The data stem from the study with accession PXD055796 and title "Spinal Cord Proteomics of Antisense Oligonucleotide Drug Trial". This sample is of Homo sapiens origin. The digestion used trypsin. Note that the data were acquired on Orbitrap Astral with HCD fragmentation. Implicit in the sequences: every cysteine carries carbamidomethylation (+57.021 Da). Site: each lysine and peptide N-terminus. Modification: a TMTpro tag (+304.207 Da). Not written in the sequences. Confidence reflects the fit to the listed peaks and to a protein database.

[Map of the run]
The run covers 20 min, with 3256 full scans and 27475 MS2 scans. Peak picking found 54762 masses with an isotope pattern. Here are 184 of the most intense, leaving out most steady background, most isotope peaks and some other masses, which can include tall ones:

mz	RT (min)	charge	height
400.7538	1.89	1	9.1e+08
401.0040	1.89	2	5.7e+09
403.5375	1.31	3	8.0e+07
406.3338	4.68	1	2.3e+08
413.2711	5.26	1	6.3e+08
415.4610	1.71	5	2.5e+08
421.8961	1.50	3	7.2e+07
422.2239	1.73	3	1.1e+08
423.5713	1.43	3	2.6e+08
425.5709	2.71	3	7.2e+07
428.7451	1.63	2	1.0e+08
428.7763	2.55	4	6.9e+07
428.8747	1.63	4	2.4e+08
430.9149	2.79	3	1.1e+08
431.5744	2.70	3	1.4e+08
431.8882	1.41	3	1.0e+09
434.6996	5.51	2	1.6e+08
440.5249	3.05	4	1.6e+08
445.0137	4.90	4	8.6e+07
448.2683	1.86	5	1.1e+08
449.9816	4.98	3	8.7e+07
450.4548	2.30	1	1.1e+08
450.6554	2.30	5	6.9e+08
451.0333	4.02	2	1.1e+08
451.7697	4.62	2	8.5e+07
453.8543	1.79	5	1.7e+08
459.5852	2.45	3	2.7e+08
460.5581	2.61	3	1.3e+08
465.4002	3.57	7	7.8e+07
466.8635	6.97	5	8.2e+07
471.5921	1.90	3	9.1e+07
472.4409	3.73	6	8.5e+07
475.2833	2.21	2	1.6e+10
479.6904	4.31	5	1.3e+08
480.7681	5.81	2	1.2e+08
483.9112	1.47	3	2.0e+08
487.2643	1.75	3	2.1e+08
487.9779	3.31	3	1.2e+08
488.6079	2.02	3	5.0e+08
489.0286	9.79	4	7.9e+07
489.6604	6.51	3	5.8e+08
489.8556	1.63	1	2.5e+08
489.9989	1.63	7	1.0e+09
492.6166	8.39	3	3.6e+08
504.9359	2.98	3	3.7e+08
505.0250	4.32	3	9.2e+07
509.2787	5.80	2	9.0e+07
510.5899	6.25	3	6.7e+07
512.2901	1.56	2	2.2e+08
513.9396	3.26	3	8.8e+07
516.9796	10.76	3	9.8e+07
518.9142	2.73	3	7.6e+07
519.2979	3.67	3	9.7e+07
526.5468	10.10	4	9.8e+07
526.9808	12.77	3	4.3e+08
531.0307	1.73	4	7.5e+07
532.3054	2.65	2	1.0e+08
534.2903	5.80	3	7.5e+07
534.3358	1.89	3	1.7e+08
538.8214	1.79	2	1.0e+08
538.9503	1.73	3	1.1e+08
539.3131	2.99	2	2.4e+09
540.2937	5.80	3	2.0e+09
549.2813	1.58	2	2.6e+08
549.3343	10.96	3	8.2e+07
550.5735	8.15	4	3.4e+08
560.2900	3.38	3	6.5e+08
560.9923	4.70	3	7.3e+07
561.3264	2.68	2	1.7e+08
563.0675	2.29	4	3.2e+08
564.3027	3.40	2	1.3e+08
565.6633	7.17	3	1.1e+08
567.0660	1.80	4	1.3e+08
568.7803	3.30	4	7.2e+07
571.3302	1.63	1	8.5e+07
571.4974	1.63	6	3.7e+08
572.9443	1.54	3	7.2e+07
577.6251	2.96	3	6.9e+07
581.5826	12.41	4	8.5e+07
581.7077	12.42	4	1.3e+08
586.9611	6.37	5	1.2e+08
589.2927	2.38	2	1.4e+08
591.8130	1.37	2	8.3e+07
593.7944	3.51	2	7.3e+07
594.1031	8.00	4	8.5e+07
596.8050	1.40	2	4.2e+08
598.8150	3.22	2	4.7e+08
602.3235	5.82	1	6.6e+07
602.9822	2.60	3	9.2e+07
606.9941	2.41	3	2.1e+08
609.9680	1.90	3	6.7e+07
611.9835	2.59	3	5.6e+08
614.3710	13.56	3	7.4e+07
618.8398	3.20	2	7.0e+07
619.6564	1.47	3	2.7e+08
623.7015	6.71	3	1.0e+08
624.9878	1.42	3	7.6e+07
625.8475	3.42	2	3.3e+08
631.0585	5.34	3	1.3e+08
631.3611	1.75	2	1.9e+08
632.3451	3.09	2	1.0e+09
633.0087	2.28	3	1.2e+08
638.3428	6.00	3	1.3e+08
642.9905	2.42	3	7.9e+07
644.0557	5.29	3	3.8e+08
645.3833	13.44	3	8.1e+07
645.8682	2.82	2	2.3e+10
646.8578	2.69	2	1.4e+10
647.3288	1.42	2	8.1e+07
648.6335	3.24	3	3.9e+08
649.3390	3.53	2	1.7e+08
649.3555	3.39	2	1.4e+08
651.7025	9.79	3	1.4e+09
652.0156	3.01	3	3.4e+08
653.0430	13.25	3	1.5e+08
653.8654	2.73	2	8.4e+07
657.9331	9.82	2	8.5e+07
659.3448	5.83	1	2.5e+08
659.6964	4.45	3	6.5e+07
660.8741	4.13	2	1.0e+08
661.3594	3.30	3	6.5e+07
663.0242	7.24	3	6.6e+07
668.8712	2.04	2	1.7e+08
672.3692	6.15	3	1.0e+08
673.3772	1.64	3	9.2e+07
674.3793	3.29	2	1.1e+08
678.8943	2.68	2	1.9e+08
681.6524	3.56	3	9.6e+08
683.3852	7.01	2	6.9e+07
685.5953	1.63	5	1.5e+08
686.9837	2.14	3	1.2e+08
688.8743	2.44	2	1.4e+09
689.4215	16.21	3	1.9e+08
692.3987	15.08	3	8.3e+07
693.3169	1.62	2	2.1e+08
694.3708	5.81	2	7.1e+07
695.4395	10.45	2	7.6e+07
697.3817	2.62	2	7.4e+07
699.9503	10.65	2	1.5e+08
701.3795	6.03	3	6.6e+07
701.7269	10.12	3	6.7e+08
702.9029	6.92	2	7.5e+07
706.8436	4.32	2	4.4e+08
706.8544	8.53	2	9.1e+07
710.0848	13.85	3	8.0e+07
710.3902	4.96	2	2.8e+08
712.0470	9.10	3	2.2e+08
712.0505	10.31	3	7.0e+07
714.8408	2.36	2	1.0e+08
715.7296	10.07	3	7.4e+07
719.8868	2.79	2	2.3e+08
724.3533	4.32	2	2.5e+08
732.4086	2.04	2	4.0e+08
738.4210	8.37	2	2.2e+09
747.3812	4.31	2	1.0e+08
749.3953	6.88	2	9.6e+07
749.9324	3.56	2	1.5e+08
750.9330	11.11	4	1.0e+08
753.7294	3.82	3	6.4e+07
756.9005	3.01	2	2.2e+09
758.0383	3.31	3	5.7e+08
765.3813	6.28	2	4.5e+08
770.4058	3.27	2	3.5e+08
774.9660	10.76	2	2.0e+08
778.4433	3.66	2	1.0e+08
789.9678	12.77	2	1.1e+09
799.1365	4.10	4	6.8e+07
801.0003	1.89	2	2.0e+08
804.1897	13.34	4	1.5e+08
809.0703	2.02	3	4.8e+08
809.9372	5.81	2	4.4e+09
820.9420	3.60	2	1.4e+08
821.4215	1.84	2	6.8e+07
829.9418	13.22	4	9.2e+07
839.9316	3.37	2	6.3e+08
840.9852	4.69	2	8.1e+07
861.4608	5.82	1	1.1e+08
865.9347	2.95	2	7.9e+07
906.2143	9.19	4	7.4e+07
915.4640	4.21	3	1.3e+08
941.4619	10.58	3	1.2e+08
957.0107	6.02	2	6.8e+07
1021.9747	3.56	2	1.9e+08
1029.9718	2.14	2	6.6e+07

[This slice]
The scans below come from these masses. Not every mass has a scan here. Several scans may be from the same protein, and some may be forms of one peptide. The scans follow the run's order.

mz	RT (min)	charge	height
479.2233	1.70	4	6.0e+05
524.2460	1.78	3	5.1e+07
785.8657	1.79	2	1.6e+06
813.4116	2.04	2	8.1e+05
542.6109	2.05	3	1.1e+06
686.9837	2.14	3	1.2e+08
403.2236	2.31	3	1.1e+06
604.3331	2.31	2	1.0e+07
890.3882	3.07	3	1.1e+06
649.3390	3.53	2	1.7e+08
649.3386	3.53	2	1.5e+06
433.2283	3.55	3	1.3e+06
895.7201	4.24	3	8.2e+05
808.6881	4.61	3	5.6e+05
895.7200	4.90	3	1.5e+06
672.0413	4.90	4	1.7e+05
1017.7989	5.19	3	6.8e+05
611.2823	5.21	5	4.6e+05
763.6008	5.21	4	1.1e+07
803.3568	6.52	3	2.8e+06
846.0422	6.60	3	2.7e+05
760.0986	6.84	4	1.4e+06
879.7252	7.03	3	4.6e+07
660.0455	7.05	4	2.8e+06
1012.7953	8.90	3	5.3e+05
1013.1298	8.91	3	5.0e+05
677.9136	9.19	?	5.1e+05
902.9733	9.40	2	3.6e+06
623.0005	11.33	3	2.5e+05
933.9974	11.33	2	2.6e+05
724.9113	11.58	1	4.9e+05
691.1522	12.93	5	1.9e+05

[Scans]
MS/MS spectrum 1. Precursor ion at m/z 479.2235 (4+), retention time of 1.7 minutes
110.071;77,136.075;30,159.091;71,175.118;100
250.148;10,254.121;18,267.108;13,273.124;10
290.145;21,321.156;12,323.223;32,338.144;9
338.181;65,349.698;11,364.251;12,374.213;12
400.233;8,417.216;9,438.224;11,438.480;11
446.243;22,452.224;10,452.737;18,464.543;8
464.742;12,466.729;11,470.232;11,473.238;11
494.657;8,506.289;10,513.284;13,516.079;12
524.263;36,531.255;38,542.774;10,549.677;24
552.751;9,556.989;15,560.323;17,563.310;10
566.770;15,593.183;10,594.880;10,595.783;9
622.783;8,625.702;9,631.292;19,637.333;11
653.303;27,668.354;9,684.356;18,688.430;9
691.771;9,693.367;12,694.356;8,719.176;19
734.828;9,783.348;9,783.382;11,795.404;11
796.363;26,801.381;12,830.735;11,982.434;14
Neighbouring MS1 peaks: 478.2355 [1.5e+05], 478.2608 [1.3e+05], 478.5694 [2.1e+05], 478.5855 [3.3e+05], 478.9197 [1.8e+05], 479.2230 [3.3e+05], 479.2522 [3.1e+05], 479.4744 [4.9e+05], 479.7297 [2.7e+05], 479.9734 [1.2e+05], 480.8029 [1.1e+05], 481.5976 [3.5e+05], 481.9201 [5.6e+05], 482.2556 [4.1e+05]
Peak identities: 175.118 y1 +R | 338.181 y2 +Y | 524.263 y3 +W | 653.303 y4 +E | 982.434 y7 +EAE | 795.404 b5 | 466.729 b6++ +H | 531.255 b7++ +E | 566.770 b8++ +A | 631.292 b9++ +E | 321.156 y2-NH3 | 254.121 y3-NH3++ | 622.783 b9-NH3++ | 267.108 int HE | 338.144 int HEA | 110.071 Imm-H | 136.075 Imm-Y | 159.091 Imm-W
ID: ASSNMHEAEEWYR (99%)

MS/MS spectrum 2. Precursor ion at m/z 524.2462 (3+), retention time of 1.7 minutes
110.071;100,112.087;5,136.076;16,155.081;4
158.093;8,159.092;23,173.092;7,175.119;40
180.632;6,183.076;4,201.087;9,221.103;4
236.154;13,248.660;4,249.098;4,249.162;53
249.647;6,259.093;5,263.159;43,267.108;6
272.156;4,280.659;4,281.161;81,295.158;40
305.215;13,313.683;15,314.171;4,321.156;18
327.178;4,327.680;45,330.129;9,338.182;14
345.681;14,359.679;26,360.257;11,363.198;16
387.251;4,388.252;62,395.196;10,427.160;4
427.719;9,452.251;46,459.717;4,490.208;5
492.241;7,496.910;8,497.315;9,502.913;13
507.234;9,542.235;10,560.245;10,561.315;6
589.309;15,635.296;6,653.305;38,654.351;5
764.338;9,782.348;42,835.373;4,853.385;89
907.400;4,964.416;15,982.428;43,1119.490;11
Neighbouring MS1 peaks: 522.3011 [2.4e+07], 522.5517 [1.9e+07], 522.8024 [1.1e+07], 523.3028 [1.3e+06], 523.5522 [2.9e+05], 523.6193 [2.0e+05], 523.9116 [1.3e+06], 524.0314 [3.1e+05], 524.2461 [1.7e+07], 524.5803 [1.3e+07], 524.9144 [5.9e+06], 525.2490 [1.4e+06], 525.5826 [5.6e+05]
Compared with scan 1, the neutral mass is about 343.15 Da lighter. The peaks in common include that scan's y1, y2, y4 and y7. Moved by the same mass, divided by the ion's charge: that scan's b5 to 452.251 (b1 here), b6++ to 295.158 (b2++ here), b7++ to 359.679 (b3++ here), b8++ to 395.196 (b4++ here), b9++ to 459.717 (b5++ here).
Peak identities: 175.119 y1 +R | 338.182 y2 +Y | 653.305 y4 +EW | 782.348 y5 +E | 853.385 y6 +A | 982.428 y7 +E | 1119.490 y8 +H | 560.245 y8++ | 452.251 b1 +M(ox) | 589.309 b2 +H | 295.158 b2++ | 359.679 b3++ +E | 395.196 b4++ +A | 459.717 b5++ +E | 158.093 y1-NH3 | 321.156 y2-NH3 | 507.234 y3-NH3 | 635.296 y4-H2O | 764.338 y5-H2O | 835.373 y6-H2O | 964.416 y7-H2O | 654.351 b3-CH4SO | 561.315 a2 | 502.913 precursor-CH4SO+++ | 173.092 int EA-CO | 183.076 int EA-H2O | 201.087 int EA | 249.098 int HE-H2O | 259.093 int EE | 267.108 int HE | 330.129 int EAE | 110.071 Imm-H | 112.087 Imm-R-NH3 | 136.076 Imm-Y | 159.092 Imm-W | 305.215 tag ion
ID: M(ox)HEAEEWYR (99%)

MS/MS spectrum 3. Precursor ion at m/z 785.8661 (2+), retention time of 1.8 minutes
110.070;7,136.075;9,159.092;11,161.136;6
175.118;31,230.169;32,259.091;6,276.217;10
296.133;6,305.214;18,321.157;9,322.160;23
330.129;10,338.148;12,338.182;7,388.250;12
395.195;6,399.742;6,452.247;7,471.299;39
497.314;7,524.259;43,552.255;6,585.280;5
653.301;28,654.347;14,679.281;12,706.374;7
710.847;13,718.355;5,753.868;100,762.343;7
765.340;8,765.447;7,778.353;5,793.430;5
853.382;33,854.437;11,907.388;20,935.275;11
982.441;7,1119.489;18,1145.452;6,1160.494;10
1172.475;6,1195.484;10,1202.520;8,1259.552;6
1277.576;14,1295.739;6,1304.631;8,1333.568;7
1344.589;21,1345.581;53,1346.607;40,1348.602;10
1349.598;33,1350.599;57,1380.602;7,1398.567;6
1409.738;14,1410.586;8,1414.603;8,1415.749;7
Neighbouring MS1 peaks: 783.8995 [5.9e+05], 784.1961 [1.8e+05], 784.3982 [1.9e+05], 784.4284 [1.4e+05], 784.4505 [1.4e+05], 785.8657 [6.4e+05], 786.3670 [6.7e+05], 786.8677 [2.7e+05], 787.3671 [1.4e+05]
The same neutral mass as scan 2, at another charge and at about the same time. The peaks in common include that scan's b1, b4++, y1, y2, y4, y6 and y8.
Peak identities: 175.118 y1 +R | 338.182 y2 +Y | 524.259 y3 +W | 653.301 y4 +E | 853.382 y6 +AE | 1119.489 y8 +HE | 452.247 b1 +M(ox) | 718.355 b3 +HE | 395.195 b4++ +A | 321.157 y2-NH3 | 654.347 b3-CH4SO | 753.868 precursor-CH4SO++ | 330.129 int EAE | 338.148 int HEA | 110.070 Imm-H | 136.075 Imm-Y | 159.092 Imm-W | 305.214 tag ion
ID: M(ox)HEAEEWYR (99%)

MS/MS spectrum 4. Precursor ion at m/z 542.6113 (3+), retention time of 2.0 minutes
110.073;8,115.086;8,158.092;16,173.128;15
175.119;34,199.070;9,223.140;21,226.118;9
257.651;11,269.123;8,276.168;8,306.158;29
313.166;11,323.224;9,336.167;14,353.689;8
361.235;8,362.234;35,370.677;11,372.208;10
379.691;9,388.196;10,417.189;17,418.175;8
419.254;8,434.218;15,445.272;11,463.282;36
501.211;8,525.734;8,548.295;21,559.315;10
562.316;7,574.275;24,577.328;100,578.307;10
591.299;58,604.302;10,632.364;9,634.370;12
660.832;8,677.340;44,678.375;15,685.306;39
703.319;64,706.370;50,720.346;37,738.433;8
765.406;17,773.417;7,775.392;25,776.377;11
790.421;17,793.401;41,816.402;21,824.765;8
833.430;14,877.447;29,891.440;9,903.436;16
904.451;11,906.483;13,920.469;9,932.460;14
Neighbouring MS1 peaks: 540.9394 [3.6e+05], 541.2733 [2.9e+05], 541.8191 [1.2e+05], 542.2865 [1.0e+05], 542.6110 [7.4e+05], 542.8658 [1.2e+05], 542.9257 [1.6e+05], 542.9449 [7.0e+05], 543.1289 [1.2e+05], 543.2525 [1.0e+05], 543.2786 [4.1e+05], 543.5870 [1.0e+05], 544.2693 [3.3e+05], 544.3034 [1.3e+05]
Peak identities: 175.119 y1 +R | 306.158 y2 +M | 434.218 y3 +Q | 591.299 y4 +R(cit) | 720.346 y5 +E | 833.430 y6 +L | 920.469 y7 +S | 362.234 b1 +G | 463.282 b2 +T | 577.328 b3 +N | 706.370 b4 +E | 793.401 b5 +S | 906.483 b6 +L | 660.832 b9++ +ER(cit)Q | 158.092 y1-NH3 | 417.189 y3-NH3 | 574.275 y4-NH3 | 703.319 y5-NH3 | 816.402 y6-NH3 | 903.436 y7-NH3 | 445.272 b2-H2O | 559.315 b3-H2O | 775.392 b5-H2O | 776.377 b5-NH3 | 678.375 a4 | 765.406 a5
ID: GTNESLER(cit)QMR (90%)

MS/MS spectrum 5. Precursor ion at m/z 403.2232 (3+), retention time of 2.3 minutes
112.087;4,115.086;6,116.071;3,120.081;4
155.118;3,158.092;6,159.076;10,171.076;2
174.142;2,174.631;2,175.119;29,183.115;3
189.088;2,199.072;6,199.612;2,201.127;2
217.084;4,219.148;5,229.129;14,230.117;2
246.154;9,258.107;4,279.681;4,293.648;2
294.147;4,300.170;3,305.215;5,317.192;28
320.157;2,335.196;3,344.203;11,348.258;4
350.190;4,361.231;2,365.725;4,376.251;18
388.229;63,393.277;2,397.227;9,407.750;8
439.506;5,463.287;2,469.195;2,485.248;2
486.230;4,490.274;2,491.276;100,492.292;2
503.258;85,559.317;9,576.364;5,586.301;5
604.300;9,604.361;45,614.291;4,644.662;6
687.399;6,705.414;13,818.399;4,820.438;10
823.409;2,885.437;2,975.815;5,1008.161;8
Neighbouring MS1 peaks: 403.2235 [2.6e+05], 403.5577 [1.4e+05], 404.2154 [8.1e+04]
Peak identities: 175.119 y1 +R | 246.154 y2 +A | 317.192 y3 +A | 388.229 y4 +A | 503.258 y5 +D | 604.300 y6 +T | 376.251 b1 +A | 491.276 b2 +D | 604.361 b3 +L | 705.414 b4 +T | 820.438 b5 +D | 158.092 y1-NH3 | 229.129 y2-NH3 | 300.170 y3-NH3 | 485.248 y5-H2O | 486.230 y5-NH3 | 586.301 y6-H2O | 293.648 y6-H2O++ | 294.147 y6-NH3++ | 350.190 y7-H2O++ | 687.399 b4-H2O | 348.258 a1 | 463.287 a2 | 576.364 a3 | 397.227 precursor-H2O+++ | 258.107 int DAA | 112.087 Imm-R-NH3 | 305.215 tag ion
ID: ADLTDAAAR (99%)

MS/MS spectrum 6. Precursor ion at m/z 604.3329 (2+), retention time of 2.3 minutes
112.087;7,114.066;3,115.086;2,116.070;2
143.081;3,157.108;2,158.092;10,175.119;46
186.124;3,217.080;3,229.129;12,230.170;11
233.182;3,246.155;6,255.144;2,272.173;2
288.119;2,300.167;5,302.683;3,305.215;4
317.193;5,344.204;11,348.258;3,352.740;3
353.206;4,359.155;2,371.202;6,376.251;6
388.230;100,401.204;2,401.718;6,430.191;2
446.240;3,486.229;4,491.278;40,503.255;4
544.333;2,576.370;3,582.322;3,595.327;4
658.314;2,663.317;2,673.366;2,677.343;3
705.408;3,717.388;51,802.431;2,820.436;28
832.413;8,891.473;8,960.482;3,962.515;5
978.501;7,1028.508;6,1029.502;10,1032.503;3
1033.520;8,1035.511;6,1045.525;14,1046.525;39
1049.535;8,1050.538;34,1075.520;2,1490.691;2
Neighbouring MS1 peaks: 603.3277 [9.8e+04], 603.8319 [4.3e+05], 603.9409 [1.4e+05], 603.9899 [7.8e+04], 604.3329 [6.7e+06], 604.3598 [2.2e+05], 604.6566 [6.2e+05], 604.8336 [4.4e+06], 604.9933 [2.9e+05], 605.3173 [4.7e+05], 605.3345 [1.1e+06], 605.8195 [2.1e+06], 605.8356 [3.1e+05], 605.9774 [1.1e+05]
Same neutral mass as scan 5, in a different charge state and at about the same time. Shared peaks include that scan's b2, b4, b5, y1, y2, y3, y4 and y5.
Peak identities: 175.119 y1 +R | 246.155 y2 +A | 317.193 y3 +A | 388.230 y4 +A | 503.255 y5 +D | 717.388 y7 +LT | 832.413 y8 +D | 376.251 b1 +A | 491.278 b2 +D | 705.408 b4 +LT | 820.436 b5 +D | 891.473 b6 +A | 962.515 b7 +A | 157.108 y1-H2O | 158.092 y1-NH3 | 229.129 y2-NH3 | 300.167 y3-NH3 | 371.202 y4-NH3 | 486.229 y5-NH3 | 802.431 b5-H2O | 348.258 a1 | 576.370 a3 | 595.327 precursor-H2O++ | 115.086 int AA-CO | 143.081 int AA | 217.080 int TD | 288.119 int TDA | 359.155 int TDAA | 401.204 int LTDA | 112.087 Imm-R-NH3 | 305.215 tag ion
ID: ADLTDAAAR (99%)

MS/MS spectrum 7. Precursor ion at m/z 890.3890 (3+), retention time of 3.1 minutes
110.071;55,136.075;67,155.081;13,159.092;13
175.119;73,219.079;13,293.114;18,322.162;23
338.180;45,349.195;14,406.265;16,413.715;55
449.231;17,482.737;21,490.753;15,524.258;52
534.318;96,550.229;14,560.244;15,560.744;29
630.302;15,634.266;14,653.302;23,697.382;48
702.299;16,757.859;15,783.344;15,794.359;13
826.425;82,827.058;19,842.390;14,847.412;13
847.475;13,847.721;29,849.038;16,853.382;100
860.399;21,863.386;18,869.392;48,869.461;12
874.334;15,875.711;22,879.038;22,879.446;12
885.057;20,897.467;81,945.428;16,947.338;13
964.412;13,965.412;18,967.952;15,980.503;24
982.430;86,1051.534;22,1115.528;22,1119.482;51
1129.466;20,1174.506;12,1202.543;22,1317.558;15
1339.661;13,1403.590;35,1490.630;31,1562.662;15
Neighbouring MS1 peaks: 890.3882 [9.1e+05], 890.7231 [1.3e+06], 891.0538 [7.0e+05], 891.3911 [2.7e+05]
Relative to scan 3, this peptide measures about 1098.43 Da heavier. Shared peaks include scan 3's y1, y2, y3, y4, y6 and y8.
Peak identities: 175.119 y1 +R | 338.180 y2 +Y | 524.258 y3 +W | 653.302 y4 +E | 853.382 y6 +AE | 982.430 y7 +E | 1119.482 y8 +H | 560.244 y8++ | 406.265 b1 +T | 534.318 b2 +Q | 697.382 b3 +Y | 826.425 b4 +E | 897.467 b5 +A | 1115.528 b7 +M(ox)A | 964.412 y7-H2O | 965.412 y7-NH3 | 1403.590 y11-CH4SO | 1490.630 y12-CH4SO | 879.446 b5-H2O | 980.503 b6-CH4SO | 1051.534 b7-CH4SO | 869.461 a5 | 219.079 int AM(ox) | 293.114 int YE | 110.071 Imm-H | 136.075 Imm-Y | 159.092 Imm-W
ID: TQYEAM(ox)ASSNM(ox)HEAEEWYR (99%)

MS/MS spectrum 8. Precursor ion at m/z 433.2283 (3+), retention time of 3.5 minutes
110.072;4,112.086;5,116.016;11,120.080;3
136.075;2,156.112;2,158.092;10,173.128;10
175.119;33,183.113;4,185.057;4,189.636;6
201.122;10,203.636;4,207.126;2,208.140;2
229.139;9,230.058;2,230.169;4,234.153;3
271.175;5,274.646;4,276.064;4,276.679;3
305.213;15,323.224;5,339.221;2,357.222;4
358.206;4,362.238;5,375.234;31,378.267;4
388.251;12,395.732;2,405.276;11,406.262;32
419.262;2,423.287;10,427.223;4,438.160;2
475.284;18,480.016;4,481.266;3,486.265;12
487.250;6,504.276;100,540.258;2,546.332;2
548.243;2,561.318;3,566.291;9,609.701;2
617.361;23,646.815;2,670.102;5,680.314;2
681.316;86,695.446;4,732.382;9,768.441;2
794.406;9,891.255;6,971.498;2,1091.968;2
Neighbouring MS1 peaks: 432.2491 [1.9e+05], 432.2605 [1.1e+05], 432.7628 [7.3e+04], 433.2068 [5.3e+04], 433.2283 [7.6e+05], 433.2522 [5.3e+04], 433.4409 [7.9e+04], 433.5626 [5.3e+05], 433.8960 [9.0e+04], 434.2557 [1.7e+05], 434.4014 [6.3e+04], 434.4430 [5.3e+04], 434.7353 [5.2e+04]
Peak identities: 175.119 y1 +R | 375.234 y3 +SL | 504.276 y4 +E | 617.361 y5 +L | 732.382 y6 +D | 406.262 b1 +T | 566.291 b2 +C | 681.316 b3 +D | 794.406 b4 +L | 158.092 y1-NH3 | 271.175 y2-NH3 | 357.222 y3-H2O | 358.206 y3-NH3 | 486.265 y4-H2O | 487.250 y4-NH3 | 378.267 a1 | 427.223 precursor-H2O+++ | 173.128 int SL-CO | 183.113 int SL-H2O | 201.122 int SL | 276.064 int CD | 112.086 Imm-R-NH3 | 305.213 tag ion
ID: TCDLESLR (99%)

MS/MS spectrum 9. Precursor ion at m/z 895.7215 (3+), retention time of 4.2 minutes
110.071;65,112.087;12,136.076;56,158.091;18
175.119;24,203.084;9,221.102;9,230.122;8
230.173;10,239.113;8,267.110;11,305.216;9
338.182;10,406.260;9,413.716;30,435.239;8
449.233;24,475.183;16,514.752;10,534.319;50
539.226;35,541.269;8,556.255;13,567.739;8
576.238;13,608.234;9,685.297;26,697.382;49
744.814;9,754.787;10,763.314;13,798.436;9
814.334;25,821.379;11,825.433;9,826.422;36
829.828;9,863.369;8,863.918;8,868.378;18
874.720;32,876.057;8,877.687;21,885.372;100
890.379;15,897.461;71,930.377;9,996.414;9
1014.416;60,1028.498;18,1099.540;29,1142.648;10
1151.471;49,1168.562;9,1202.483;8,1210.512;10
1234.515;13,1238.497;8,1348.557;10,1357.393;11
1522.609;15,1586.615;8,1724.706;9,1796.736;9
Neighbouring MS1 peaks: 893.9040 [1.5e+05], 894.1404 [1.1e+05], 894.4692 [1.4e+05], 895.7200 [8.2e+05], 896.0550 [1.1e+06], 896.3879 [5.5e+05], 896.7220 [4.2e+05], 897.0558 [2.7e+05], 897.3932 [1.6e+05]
Against scan 7, this peptide measures about 16.00 Da heavier. Recurring here: scan 7's b1, b2, b3, b4, b5, y1 and y2.
Peak identities: 175.119 y1 +R | 338.182 y2 +Y | 556.255 y3 +W(diox) | 685.297 y4 +E | 814.334 y5 +E | 885.372 y6 +A | 1014.416 y7 +E | 1151.471 y8 +H | 576.238 y8++ | 1586.615 y12 | 930.377 y15++ +AMA | 406.260 b1 +T | 534.319 b2 +Q | 697.382 b3 +Y | 826.422 b4 +E | 897.461 b5 +A | 1028.498 b6 +M | 1099.540 b7 +A | 158.091 y1-NH3 | 539.226 y3-NH3 | 996.414 y7-H2O | 1234.515 y9-CH4SO | 1348.557 y10-CH4SO | 1522.609 y12-CH4SO | 1168.562 b8-H2O | 203.084 int AM | 239.113 int HE-CO | 267.110 int HE | 110.071 Imm-H | 112.087 Imm-R-NH3 | 136.076 Imm-Y | 305.216 tag ion
ID: TQYEAMASSNM(ox)HEAEEW(diox)YR (90%)

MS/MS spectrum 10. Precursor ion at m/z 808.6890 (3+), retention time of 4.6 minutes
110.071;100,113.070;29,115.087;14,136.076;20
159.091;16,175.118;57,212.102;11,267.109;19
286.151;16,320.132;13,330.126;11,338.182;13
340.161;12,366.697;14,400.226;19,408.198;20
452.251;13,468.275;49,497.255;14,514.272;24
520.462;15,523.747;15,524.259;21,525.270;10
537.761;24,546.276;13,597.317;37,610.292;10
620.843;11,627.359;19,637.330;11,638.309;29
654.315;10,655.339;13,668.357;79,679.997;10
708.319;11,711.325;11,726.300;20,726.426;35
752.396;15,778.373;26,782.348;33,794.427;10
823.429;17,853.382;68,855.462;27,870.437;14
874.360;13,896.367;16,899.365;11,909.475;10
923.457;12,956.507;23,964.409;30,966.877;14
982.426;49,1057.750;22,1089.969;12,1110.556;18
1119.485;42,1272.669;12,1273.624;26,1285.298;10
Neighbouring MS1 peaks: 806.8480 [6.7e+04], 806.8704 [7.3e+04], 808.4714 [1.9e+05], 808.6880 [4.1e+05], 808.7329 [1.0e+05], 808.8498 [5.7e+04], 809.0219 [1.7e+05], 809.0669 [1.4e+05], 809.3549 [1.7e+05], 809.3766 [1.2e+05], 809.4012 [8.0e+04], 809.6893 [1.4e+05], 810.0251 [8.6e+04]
Against scan 7, this peptide measures about 245.10 Da lighter. Recurring here: that scan's y1, y2, y3, y6, y7 and y8.
Peak identities: 175.118 y1 +R | 338.182 y2 +Y | 524.259 y3 +W | 782.348 y5 +EE | 853.382 y6 +A | 982.426 y7 +E | 1119.485 y8 +H | 726.300 y11++ +SNM | 468.275 b1 +Y | 597.317 b2 +E | 668.357 b3 +A | 964.409 y7-H2O | 267.109 int HE | 330.126 int EAE | 110.071 Imm-H | 136.076 Imm-Y | 159.091 Imm-W
ID: YEAM(ox)ASSNMHEAEEWYR (80%); YEAMASSNM(ox)HEAEEWYR (15%)
Same sequence; the site is what is uncertain.

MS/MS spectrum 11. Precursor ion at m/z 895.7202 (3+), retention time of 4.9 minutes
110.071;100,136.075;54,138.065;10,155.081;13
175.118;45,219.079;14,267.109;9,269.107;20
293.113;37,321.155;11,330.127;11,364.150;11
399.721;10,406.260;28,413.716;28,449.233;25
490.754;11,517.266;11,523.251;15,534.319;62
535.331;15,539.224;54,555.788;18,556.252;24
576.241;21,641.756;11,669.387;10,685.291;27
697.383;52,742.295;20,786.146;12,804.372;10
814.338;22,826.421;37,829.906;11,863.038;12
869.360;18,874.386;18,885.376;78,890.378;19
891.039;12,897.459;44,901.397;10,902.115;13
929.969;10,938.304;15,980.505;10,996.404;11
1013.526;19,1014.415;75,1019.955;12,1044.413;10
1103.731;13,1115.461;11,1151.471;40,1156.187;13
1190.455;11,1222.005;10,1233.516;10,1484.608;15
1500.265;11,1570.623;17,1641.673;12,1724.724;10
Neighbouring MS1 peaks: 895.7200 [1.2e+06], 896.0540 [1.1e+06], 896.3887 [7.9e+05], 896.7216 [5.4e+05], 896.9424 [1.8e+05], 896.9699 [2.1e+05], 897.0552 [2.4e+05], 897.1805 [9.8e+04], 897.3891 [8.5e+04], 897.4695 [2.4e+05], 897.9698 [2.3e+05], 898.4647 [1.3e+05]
The same precursor as scan 9. A modification may sit on another residue here, which would move the fragments between the two sites. Shared peaks include scan 9's y1, y3, y4, y5, y6, y7, y8 and y8++.
Peak identities: 175.118 y1 +R | 556.252 y3 +W(diox)Y | 685.291 y4 +E | 814.338 y5 +E | 885.376 y6 +A | 1014.415 y7 +E | 1151.471 y8 +H | 576.241 y8++ | 641.756 y9++ +M | 742.295 y11++ +SN | 1570.623 y12 +S | 1641.673 y13 +A | 406.260 b1 +T | 534.319 b2 +Q | 697.383 b3 +Y | 826.421 b4 +E | 897.459 b5 +A | 321.155 y2-NH3 | 539.224 y3-NH3 | 996.404 y7-H2O | 669.387 a3 | 874.386 precursor-CH4SO+++ | 219.079 int AM(ox) | 267.109 int HE | 269.107 int MH | 293.113 int YE | 330.127 int EAE | 364.150 int YEA | 110.071 Imm-H | 136.075 Imm-Y
ID: TQYEAM(ox)ASSNMHEAEEW(diox)YR (90%)

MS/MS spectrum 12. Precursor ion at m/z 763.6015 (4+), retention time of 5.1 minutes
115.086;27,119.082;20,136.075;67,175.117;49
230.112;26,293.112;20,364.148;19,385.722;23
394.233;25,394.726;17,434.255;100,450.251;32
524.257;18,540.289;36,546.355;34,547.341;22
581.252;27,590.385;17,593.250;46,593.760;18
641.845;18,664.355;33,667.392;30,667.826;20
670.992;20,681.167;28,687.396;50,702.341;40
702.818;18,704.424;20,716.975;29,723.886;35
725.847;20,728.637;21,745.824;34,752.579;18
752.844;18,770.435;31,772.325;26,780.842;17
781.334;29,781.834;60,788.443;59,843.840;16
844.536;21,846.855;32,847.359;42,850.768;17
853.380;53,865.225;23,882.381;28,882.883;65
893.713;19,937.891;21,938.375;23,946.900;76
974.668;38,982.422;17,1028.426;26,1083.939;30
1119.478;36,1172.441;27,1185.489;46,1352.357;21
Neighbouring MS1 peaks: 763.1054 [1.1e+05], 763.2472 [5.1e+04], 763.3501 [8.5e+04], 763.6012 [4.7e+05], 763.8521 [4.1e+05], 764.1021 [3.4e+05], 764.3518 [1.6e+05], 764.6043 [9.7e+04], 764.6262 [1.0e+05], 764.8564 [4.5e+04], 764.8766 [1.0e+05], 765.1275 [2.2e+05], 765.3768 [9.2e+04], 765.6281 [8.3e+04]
Against scan 7, the neutral mass is about 382.23 Da heavier. Shared peaks include scan 7's y1, y3, y6, y7 and y8.
Peak identities: 175.117 y1 +R | 524.257 y3 +WY | 853.380 y6 +AEE | 982.422 y7 +E | 1119.478 y8 +H | 434.255 b1 +E | 547.341 b2 +I | 394.233 b4-NH3++ | 136.075 Imm-Y
ID: EIRTQYEAM(ox)ASSNMHEAEEWYR (60%); EIRTQYEAMASSNM(ox)HEAEEWYR (30%)
Same sequence; the site is what is uncertain.

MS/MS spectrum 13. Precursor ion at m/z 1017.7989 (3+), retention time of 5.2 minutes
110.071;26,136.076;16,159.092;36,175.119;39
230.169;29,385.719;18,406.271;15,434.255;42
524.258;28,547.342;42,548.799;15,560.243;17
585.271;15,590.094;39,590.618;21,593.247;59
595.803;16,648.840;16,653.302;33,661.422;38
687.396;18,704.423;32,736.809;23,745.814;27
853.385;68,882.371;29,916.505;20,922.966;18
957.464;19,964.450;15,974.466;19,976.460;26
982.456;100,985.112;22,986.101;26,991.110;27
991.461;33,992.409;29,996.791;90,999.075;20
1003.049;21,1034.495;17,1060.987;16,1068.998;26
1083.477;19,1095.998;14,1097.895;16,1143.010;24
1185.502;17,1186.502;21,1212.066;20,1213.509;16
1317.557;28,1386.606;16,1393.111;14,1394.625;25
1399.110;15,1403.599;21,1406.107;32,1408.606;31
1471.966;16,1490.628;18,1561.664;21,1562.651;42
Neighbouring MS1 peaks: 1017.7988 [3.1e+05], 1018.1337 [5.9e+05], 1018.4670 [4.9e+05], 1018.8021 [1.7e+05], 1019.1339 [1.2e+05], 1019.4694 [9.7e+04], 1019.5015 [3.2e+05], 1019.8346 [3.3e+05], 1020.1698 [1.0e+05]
Peak identities: 175.119 y1 +R | 524.258 y3 +WY | 653.302 y4 +E | 853.385 y6 +AE | 560.243 y8++ +HE | 434.255 b1 +E | 547.342 b2 +I | 110.071 Imm-H | 136.076 Imm-Y | 159.092 Imm-W
ID: EIRTQYEAM(ox)ASSNMHEAEEWYR (50%); EIRTQYEAMASSNM(ox)HEAEEWYR (40%)
Same sequence; the site is what is uncertain.

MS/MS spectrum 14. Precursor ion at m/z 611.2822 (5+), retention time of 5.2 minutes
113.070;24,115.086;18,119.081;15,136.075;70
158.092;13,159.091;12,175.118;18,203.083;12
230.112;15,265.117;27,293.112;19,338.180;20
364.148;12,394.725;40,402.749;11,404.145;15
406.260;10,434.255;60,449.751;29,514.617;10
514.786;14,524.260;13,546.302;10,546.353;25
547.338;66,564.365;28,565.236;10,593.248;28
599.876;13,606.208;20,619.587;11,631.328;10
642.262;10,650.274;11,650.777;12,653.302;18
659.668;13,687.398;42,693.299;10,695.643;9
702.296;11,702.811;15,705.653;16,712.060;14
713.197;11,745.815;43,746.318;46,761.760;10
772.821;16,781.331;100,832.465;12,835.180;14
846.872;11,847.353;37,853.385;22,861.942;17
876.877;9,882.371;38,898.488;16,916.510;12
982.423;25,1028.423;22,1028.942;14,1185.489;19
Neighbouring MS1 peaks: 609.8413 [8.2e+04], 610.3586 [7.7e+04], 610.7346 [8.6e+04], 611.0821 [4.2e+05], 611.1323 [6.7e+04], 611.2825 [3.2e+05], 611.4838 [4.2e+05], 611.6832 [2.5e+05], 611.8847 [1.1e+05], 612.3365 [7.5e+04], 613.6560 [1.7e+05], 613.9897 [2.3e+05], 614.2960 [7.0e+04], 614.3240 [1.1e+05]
Peak identities: 175.118 y1 +R | 338.180 y2 +Y | 524.260 y3 +W | 653.302 y4 +E | 853.385 y6 +AE | 982.423 y7 +E | 434.255 b1 +E | 547.338 b2 +I | 402.749 b4++ +RT | 158.092 y1-NH3 | 406.260 a1 | 364.148 int YEA | 136.075 Imm-Y | 159.091 Imm-W
ID: EIRTQYEAM(ox)ASSNMHEAEEWYR picked at isotope +1 (45%); EIRTQYEAMASSNM(ox)HEAEEWYR picked at isotope +1 (45%)
Same sequence; the site is what is uncertain.

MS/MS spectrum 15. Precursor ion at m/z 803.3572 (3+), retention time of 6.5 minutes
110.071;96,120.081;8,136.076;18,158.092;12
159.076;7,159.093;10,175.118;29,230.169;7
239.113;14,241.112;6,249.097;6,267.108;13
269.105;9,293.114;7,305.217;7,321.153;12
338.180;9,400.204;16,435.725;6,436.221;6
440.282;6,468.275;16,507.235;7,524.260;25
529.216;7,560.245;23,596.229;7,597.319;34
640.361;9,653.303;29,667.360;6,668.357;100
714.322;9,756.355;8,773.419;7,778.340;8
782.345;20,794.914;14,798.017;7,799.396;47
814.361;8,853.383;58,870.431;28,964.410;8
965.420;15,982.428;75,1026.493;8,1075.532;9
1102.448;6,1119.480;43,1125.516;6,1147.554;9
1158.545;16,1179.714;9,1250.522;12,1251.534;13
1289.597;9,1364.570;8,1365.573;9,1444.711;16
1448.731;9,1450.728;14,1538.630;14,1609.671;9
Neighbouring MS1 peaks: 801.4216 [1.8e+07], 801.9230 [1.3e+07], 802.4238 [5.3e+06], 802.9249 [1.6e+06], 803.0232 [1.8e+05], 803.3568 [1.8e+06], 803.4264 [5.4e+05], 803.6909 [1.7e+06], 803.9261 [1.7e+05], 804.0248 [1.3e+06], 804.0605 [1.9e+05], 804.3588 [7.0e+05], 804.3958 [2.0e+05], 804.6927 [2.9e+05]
Relative to scan 1, this peptide measures about 494.18 Da heavier. Shared peaks include scan 1's y1, y2, y3, y4 and y7. Shifted by that mass, divided by the ion's charge: scan 1's b7++ to 778.340 (b11++ here).
Peak identities: 175.118 y1 +R | 338.180 y2 +Y | 524.260 y3 +W | 653.303 y4 +E | 782.345 y5 +E | 853.383 y6 +A | 982.428 y7 +E | 1119.480 y8 +H | 560.245 y8++ | 1250.522 y9 +M | 1364.570 y10 +N | 1538.630 y12 +SS | 1609.671 y13 +A | 468.275 b1 +Y | 597.319 b2 +E | 668.357 b3 +A | 799.396 b4 +M | 870.431 b5 +A | 1158.545 b8 +SSN | 778.340 b11++ +MHE | 158.092 y1-NH3 | 321.153 y2-NH3 | 507.235 y3-NH3 | 964.410 y7-H2O | 1102.448 y8-NH3 | 1026.493 b7-H2O | 440.282 a1 | 640.361 a3 | 159.076 int AS | 239.113 int HE-CO | 241.112 int MH-CO | 249.097 int HE-H2O | 267.108 int HE | 269.105 int MH | 110.071 Imm-H | 136.076 Imm-Y | 159.093 Imm-W | 1251.534 y9 iso1 | 1365.573 y10 iso1
ID: YEAMASSNMHEAEEWYR (99%)

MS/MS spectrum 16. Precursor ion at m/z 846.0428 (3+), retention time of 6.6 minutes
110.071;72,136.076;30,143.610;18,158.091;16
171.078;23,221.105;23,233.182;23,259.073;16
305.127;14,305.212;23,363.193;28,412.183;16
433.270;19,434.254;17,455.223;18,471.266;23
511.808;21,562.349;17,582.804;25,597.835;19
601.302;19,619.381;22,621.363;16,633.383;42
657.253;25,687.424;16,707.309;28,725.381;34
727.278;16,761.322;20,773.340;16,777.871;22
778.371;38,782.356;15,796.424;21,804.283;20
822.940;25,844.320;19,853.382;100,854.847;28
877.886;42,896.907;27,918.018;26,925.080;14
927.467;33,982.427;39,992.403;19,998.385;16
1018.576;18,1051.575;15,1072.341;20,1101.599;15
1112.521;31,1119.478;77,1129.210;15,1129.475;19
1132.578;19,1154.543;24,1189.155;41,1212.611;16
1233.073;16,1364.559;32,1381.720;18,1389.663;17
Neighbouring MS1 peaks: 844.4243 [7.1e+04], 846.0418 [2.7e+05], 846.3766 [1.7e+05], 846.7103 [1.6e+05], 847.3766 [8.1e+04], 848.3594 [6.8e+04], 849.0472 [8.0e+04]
Against scan 15, this peptide measures about 128.06 Da heavier. Shared peaks include scan 15's y5, y6, y7, y8 and y10. Shifted by that mass: scan 15's b2 to 725.381 (b3 here), b3 to 796.424 (b4 here), b4 to 927.467 (b5 here).
Peak identities: 782.356 y5 | 853.382 y6 +A | 982.427 y7 +E | 1119.478 y8 +H | 1364.559 y10 +NM | 433.270 b1 +Q | 725.381 b3 +YE | 796.424 b4 +A | 927.467 b5 +M | 877.886 b13++ | 158.091 y1-NH3 | 1154.543 b8-H2O | 110.071 Imm-H | 136.076 Imm-Y | 305.212 tag ion
ID: QYEAMASSNMHEAEEWYR (99%)

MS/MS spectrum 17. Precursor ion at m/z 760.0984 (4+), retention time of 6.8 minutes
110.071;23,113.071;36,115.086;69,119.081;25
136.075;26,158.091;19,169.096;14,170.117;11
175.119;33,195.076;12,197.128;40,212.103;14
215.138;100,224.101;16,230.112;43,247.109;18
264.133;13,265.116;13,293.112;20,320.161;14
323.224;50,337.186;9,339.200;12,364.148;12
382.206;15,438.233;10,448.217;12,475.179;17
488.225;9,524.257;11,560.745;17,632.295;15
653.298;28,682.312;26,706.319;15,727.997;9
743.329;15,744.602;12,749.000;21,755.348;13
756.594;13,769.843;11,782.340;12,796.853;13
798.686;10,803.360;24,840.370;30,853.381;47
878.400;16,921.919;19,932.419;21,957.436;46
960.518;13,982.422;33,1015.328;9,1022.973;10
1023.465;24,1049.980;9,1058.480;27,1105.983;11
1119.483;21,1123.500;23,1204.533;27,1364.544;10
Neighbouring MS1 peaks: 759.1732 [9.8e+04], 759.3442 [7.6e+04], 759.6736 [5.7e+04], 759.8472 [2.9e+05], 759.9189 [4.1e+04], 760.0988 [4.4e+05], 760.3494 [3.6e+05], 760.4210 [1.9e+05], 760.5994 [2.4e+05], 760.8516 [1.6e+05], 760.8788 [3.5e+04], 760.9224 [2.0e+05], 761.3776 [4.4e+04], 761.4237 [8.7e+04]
Peak identities: 175.119 y1 +R | 524.257 y3 +WY | 653.298 y4 +E | 782.340 y5 +E | 853.381 y6 +A | 982.422 y7 +E | 1119.483 y8 +H | 158.091 y1-NH3 | 755.348 precursor-H2O++++ | 110.071 Imm-H | 136.075 Imm-Y
ID: EIRTQYEAMASSN(deam)MHEAEEWYR picked at isotope +1 (55%); EIRTQ(deam)YEAMASSNMHEAEEWYR picked at isotope +1 (30%)

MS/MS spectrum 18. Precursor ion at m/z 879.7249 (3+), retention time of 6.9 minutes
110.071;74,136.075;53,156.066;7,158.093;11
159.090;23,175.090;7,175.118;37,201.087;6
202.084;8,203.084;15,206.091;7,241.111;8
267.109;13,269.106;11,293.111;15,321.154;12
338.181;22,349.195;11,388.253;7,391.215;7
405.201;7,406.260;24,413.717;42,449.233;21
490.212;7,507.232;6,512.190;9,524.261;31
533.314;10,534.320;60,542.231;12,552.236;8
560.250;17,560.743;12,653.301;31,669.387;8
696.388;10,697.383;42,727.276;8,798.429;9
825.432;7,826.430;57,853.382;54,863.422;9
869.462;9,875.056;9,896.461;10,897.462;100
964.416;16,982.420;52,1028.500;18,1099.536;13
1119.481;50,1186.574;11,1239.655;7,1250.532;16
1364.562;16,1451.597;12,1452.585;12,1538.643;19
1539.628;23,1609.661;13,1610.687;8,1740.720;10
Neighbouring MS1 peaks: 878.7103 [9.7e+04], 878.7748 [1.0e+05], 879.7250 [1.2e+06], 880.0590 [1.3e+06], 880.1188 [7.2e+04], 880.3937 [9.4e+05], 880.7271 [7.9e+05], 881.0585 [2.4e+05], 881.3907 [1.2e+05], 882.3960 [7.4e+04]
Relative to scan 7, this peptide measures about 31.99 Da lighter. Recurring here: scan 7's y1, y2, y3, y4, y6, y7, y8 and y8++.
Peak identities: 175.118 y1 +R | 338.181 y2 +Y | 524.261 y3 +W | 653.301 y4 +E | 853.382 y6 +AE | 982.420 y7 +E | 1119.481 y8 +H | 560.250 y8++ | 1250.532 y9 +M | 1364.562 y10 +N | 1451.597 y11 +S | 1538.643 y12 +S | 1609.661 y13 +A | 1740.720 y14 +M | 406.260 b1 +T | 534.320 b2 +Q | 697.383 b3 +Y | 826.430 b4 +E | 897.462 b5 +A | 1028.500 b6 +M | 1099.536 b7 +A | 1186.574 b8 +S | 158.093 y1-NH3 | 321.154 y2-NH3 | 507.232 y3-NH3 | 964.416 y7-H2O | 669.387 a3 | 798.429 a4 | 869.462 a5 | 175.090 int AM-CO | 201.087 int EA | 203.084 int AM | 241.111 int MH-CO | 267.109 int HE | 269.106 int MH | 293.111 int YE | 512.190 int NMHE | 110.071 Imm-H | 136.075 Imm-Y | 159.090 Imm-W
ID: TQYEAMASSNMHEAEEWYR (99%)

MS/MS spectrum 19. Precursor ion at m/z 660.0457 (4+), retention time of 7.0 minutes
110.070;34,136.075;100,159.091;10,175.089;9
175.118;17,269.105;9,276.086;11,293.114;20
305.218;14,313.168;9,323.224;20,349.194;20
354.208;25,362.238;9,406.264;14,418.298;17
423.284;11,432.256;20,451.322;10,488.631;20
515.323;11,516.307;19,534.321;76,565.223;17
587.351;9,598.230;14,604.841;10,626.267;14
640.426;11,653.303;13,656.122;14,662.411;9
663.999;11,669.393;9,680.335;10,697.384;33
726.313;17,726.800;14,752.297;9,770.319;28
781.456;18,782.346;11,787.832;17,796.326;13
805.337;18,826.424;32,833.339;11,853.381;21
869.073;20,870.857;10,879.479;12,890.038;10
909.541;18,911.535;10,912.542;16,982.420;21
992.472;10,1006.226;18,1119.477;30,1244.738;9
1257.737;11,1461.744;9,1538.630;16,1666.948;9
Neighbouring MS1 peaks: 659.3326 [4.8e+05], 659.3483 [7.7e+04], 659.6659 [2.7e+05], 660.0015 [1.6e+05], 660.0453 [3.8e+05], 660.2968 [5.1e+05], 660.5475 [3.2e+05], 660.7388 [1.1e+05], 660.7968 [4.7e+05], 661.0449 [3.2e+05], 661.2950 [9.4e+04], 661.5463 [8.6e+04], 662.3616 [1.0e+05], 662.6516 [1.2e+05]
The same neutral mass as scan 18, at another charge and at about the same time. Recurring here: that scan's b3, b4, y1, y4, y6, y7, y8 and y12.
Peak identities: 175.118 y1 +R | 653.303 y4 +EWY | 782.346 y5 +E | 853.381 y6 +A | 982.420 y7 +E | 1119.477 y8 +H | 1538.630 y12 | 805.337 y13++ +A | 870.857 y14++ +M | 406.264 b1 +T | 534.321 b2 +Q | 697.384 b3 +Y | 826.424 b4 +E | 796.326 y13-H2O++ | 516.307 b2-H2O | 669.393 a3 | 269.105 int MH | 293.114 int YE | 110.070 Imm-H | 136.075 Imm-Y | 159.091 Imm-W
ID: TQYEAMASSNMHEAEEWYR (99%)

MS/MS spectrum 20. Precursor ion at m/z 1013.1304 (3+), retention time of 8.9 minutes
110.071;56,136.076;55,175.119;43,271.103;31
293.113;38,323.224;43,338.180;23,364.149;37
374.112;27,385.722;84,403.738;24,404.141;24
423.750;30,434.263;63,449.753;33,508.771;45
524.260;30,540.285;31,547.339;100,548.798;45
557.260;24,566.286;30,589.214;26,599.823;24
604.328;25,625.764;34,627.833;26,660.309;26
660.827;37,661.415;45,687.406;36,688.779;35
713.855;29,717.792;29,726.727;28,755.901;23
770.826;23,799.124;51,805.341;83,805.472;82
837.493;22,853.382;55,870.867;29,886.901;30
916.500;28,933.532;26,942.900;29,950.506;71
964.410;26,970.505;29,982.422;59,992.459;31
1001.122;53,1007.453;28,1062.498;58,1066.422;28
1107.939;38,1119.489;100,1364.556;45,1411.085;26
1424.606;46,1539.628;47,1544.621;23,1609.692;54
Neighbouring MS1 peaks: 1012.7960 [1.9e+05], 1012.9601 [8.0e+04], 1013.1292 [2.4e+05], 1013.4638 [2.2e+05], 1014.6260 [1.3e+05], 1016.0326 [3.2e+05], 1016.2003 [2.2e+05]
Peak identities: 175.119 y1 +R | 338.180 y2 +Y | 524.260 y3 +W | 853.382 y6 +AEE | 982.422 y7 +E | 1119.489 y8 +H | 625.764 y9++ +M | 1364.556 y10 +N | 1609.692 y13 +ASS | 805.341 y13++ | 870.867 y14++ +M | 434.263 b1 +E | 547.339 b2 +I | 933.532 b5 +RTQ(deam) | 548.798 b6++ +Y | 964.410 y7-H2O | 717.792 y11-NH3++ | 1107.939 y18-H2O++ | 916.500 b5-NH3 | 540.285 b6-NH3++ | 604.328 b7-H2O++ | 293.113 int Q(deam)Y | 364.149 int YEA | 110.071 Imm-H | 136.076 Imm-Y
ID: EIRTQ(deam)YEAMASSNMHEAEEWYR picked at isotope +1 (90%)

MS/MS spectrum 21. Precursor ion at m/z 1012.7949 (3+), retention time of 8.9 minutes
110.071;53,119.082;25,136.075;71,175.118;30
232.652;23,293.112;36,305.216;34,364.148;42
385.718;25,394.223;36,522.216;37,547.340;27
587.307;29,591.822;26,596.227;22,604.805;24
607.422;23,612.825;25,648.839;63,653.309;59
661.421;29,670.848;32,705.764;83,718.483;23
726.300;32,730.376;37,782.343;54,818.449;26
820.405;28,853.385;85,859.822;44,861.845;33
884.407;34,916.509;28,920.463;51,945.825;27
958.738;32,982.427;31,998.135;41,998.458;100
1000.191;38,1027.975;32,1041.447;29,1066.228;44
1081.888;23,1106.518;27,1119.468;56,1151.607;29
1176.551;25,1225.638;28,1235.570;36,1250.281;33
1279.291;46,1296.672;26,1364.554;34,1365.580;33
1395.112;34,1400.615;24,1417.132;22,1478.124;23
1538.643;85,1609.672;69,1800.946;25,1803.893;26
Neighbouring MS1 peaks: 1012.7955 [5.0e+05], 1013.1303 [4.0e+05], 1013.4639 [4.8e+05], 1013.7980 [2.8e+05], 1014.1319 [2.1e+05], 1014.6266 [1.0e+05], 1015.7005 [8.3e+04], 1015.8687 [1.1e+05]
Against scan 19, the neutral mass is about 399.21 Da heavier. The peaks in common include that scan's y1, y4, y5, y6, y7, y8 and y12. Moved by the same mass: that scan's b4 to 1225.638 (b7 here).
Peak identities: 175.118 y1 +R | 653.309 y4 +EWY | 782.343 y5 +E | 853.385 y6 +A | 982.427 y7 +E | 1119.468 y8 +H | 1364.554 y10 +NM | 726.300 y11++ +S | 1538.643 y12 +S | 1609.672 y13 +A | 547.340 b2 +EI | 1225.638 b7 | 1296.672 b8 +A | 648.839 b8++ | 1027.975 b15++ | 861.845 y14-H2O++ | 916.509 b5-NH3 | 604.805 b7-NH3++ | 364.148 int YEA | 110.071 Imm-H | 136.075 Imm-Y | 305.216 tag ion
ID: EIRTQ(deam)YEAMASSNMHEAEEWYR (75%); EIR(cit)TQYEAMASSNMHEAEEWYR (15%)
Same sequence; the site is what is uncertain.

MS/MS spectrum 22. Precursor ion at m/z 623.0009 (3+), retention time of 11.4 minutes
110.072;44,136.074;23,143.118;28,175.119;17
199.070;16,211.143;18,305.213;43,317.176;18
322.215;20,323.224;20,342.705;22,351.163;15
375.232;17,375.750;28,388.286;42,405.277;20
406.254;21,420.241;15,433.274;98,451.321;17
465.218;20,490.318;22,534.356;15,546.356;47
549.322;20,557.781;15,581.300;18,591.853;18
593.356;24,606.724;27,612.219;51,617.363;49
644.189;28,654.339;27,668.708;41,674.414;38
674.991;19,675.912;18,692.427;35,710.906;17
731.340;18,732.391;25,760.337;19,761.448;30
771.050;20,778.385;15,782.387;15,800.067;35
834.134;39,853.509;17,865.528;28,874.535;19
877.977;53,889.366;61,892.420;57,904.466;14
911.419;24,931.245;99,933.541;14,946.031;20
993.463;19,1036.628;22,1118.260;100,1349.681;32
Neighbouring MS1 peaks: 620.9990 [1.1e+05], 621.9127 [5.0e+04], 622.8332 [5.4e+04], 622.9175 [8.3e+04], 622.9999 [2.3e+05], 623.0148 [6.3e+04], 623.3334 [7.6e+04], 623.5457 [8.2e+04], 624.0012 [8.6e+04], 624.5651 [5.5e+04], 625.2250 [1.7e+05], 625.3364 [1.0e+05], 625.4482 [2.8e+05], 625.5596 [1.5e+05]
Relative to scan 8, the neutral mass is about 569.32 Da heavier. The peaks in common include that scan's y1, y3, y5 and y6.
Peak identities: 175.119 y1 +R | 375.232 y3 +SL | 617.363 y5 +LE | 732.391 y6 +D | 892.420 y7 +C | 993.463 y8 +T | 433.274 b1 +Q | 546.356 b2 +L | 674.414 b3 +Q | 761.448 b4 +S | 874.535 b5 +L | 405.277 a1 | 305.213 tag ion
ID: QLQSLTCDLESLR (99%)

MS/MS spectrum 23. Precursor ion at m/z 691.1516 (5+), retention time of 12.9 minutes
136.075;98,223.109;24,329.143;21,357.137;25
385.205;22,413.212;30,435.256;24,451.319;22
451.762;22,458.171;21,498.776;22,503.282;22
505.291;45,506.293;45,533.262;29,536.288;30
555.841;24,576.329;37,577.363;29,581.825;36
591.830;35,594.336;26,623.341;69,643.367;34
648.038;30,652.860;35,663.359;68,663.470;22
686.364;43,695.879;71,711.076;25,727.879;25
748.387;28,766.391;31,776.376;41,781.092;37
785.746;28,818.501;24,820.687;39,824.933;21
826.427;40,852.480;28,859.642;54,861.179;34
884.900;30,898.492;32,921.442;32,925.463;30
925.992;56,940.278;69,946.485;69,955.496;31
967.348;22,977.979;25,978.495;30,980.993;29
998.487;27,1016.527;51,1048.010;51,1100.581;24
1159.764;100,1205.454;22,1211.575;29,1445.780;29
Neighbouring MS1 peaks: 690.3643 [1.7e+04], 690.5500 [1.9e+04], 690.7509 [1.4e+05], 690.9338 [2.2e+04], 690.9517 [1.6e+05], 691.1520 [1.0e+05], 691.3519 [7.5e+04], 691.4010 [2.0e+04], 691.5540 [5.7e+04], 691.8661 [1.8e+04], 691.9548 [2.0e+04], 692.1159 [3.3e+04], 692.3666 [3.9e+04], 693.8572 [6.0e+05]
Peak identities: 591.830 y7++ | 727.879 y10++ +GQS | 921.442 y13++ +EEE | 977.979 y14++ +L | 505.291 b2 +EA | 576.329 b3 +A | 663.359 b4 +S | 826.427 b5 +Y | 748.387 b11++ | 998.487 b15++ | 695.879 y10-CH4SO++ | 925.463 b14-NH3++ | 385.205 int EALA | 136.075 Imm-Y | 506.293 b2 iso1
ID: EAASYQ(deam)EALARLEEEGQSLKDEM(ox)AR picked at isotope +2 (75%); something unlisted (25%)

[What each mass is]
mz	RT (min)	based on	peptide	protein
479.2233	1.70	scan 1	ASSNMHEAEEWYR	GFAP
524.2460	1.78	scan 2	M(ox)HEAEEWYR	GFAP
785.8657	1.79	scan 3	M(ox)HEAEEWYR	GFAP
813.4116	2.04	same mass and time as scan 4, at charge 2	GTNESLER(cit)QMR	GFAP (or a close relative)
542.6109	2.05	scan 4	GTNESLER(cit)QMR	GFAP (or a close relative)
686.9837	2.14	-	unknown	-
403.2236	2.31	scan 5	ADLTDAAAR	GFAP
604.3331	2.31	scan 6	ADLTDAAAR	GFAP
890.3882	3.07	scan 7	TQYEAM(ox)ASSNM(ox)HEAEEWYR	GFAP
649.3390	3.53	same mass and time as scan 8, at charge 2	TCDLESLR	GFAP
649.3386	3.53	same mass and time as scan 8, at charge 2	TCDLESLR	GFAP
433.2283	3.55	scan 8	TCDLESLR	GFAP
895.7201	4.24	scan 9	TQYEAMASSNM(ox)HEAEEW(diox)YR	GFAP
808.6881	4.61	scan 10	YEAM(ox)ASSNMHEAEEWYR (site uncertain)	GFAP
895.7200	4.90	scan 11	TQYEAM(ox)ASSNMHEAEEW(diox)YR	GFAP
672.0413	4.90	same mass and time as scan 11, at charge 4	TQYEAM(ox)ASSNMHEAEEW(diox)YR	GFAP
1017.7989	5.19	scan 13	EIRTQYEAM(ox)ASSNMHEAEEWYR (site uncertain)	GFAP
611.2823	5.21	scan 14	EIRTQYEAM(ox)ASSNMHEAEEWYR picked at isotope +1 (site uncertain)	GFAP
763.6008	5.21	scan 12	EIRTQYEAM(ox)ASSNMHEAEEWYR (site uncertain)	GFAP
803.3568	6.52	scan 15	YEAMASSNMHEAEEWYR	GFAP
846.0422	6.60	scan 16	QYEAMASSNMHEAEEWYR	GFAP
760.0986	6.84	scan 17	EIRTQYEAMASSN(deam)MHEAEEWYR picked at isotope +1 (uncertain)	GFAP
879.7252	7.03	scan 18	TQYEAMASSNMHEAEEWYR	GFAP
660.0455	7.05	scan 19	TQYEAMASSNMHEAEEWYR	GFAP
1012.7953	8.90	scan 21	EIRTQ(deam)YEAMASSNMHEAEEWYR (site uncertain)	GFAP
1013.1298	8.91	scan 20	EIRTQ(deam)YEAMASSNMHEAEEWYR picked at isotope +1	GFAP
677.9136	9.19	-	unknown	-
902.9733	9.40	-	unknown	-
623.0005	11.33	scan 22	QLQSLTCDLESLR	GFAP
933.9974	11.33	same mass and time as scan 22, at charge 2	QLQSLTCDLESLR	GFAP
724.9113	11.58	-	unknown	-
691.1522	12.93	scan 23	EAASYQ(deam)EALARLEEEGQSLKDEM(ox)AR picked at isotope +2 (uncertain)	GFAP, if the peptide is right

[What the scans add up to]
- Scans 1, 2, 3, 4, 5, 6, 7, 8, 9, 10, 11, 12, 13, 14, 15, 16, 17, 18, 19, 20, 21 and 22: 10 peptides of Glial fibrillary acidic protein (GFAP, P14136). These scans cover residues 237-258, 262-270 and 288-311 of its 432 residues. 1 of the peptides could also come from a close relative. Scan 23 may belong here too.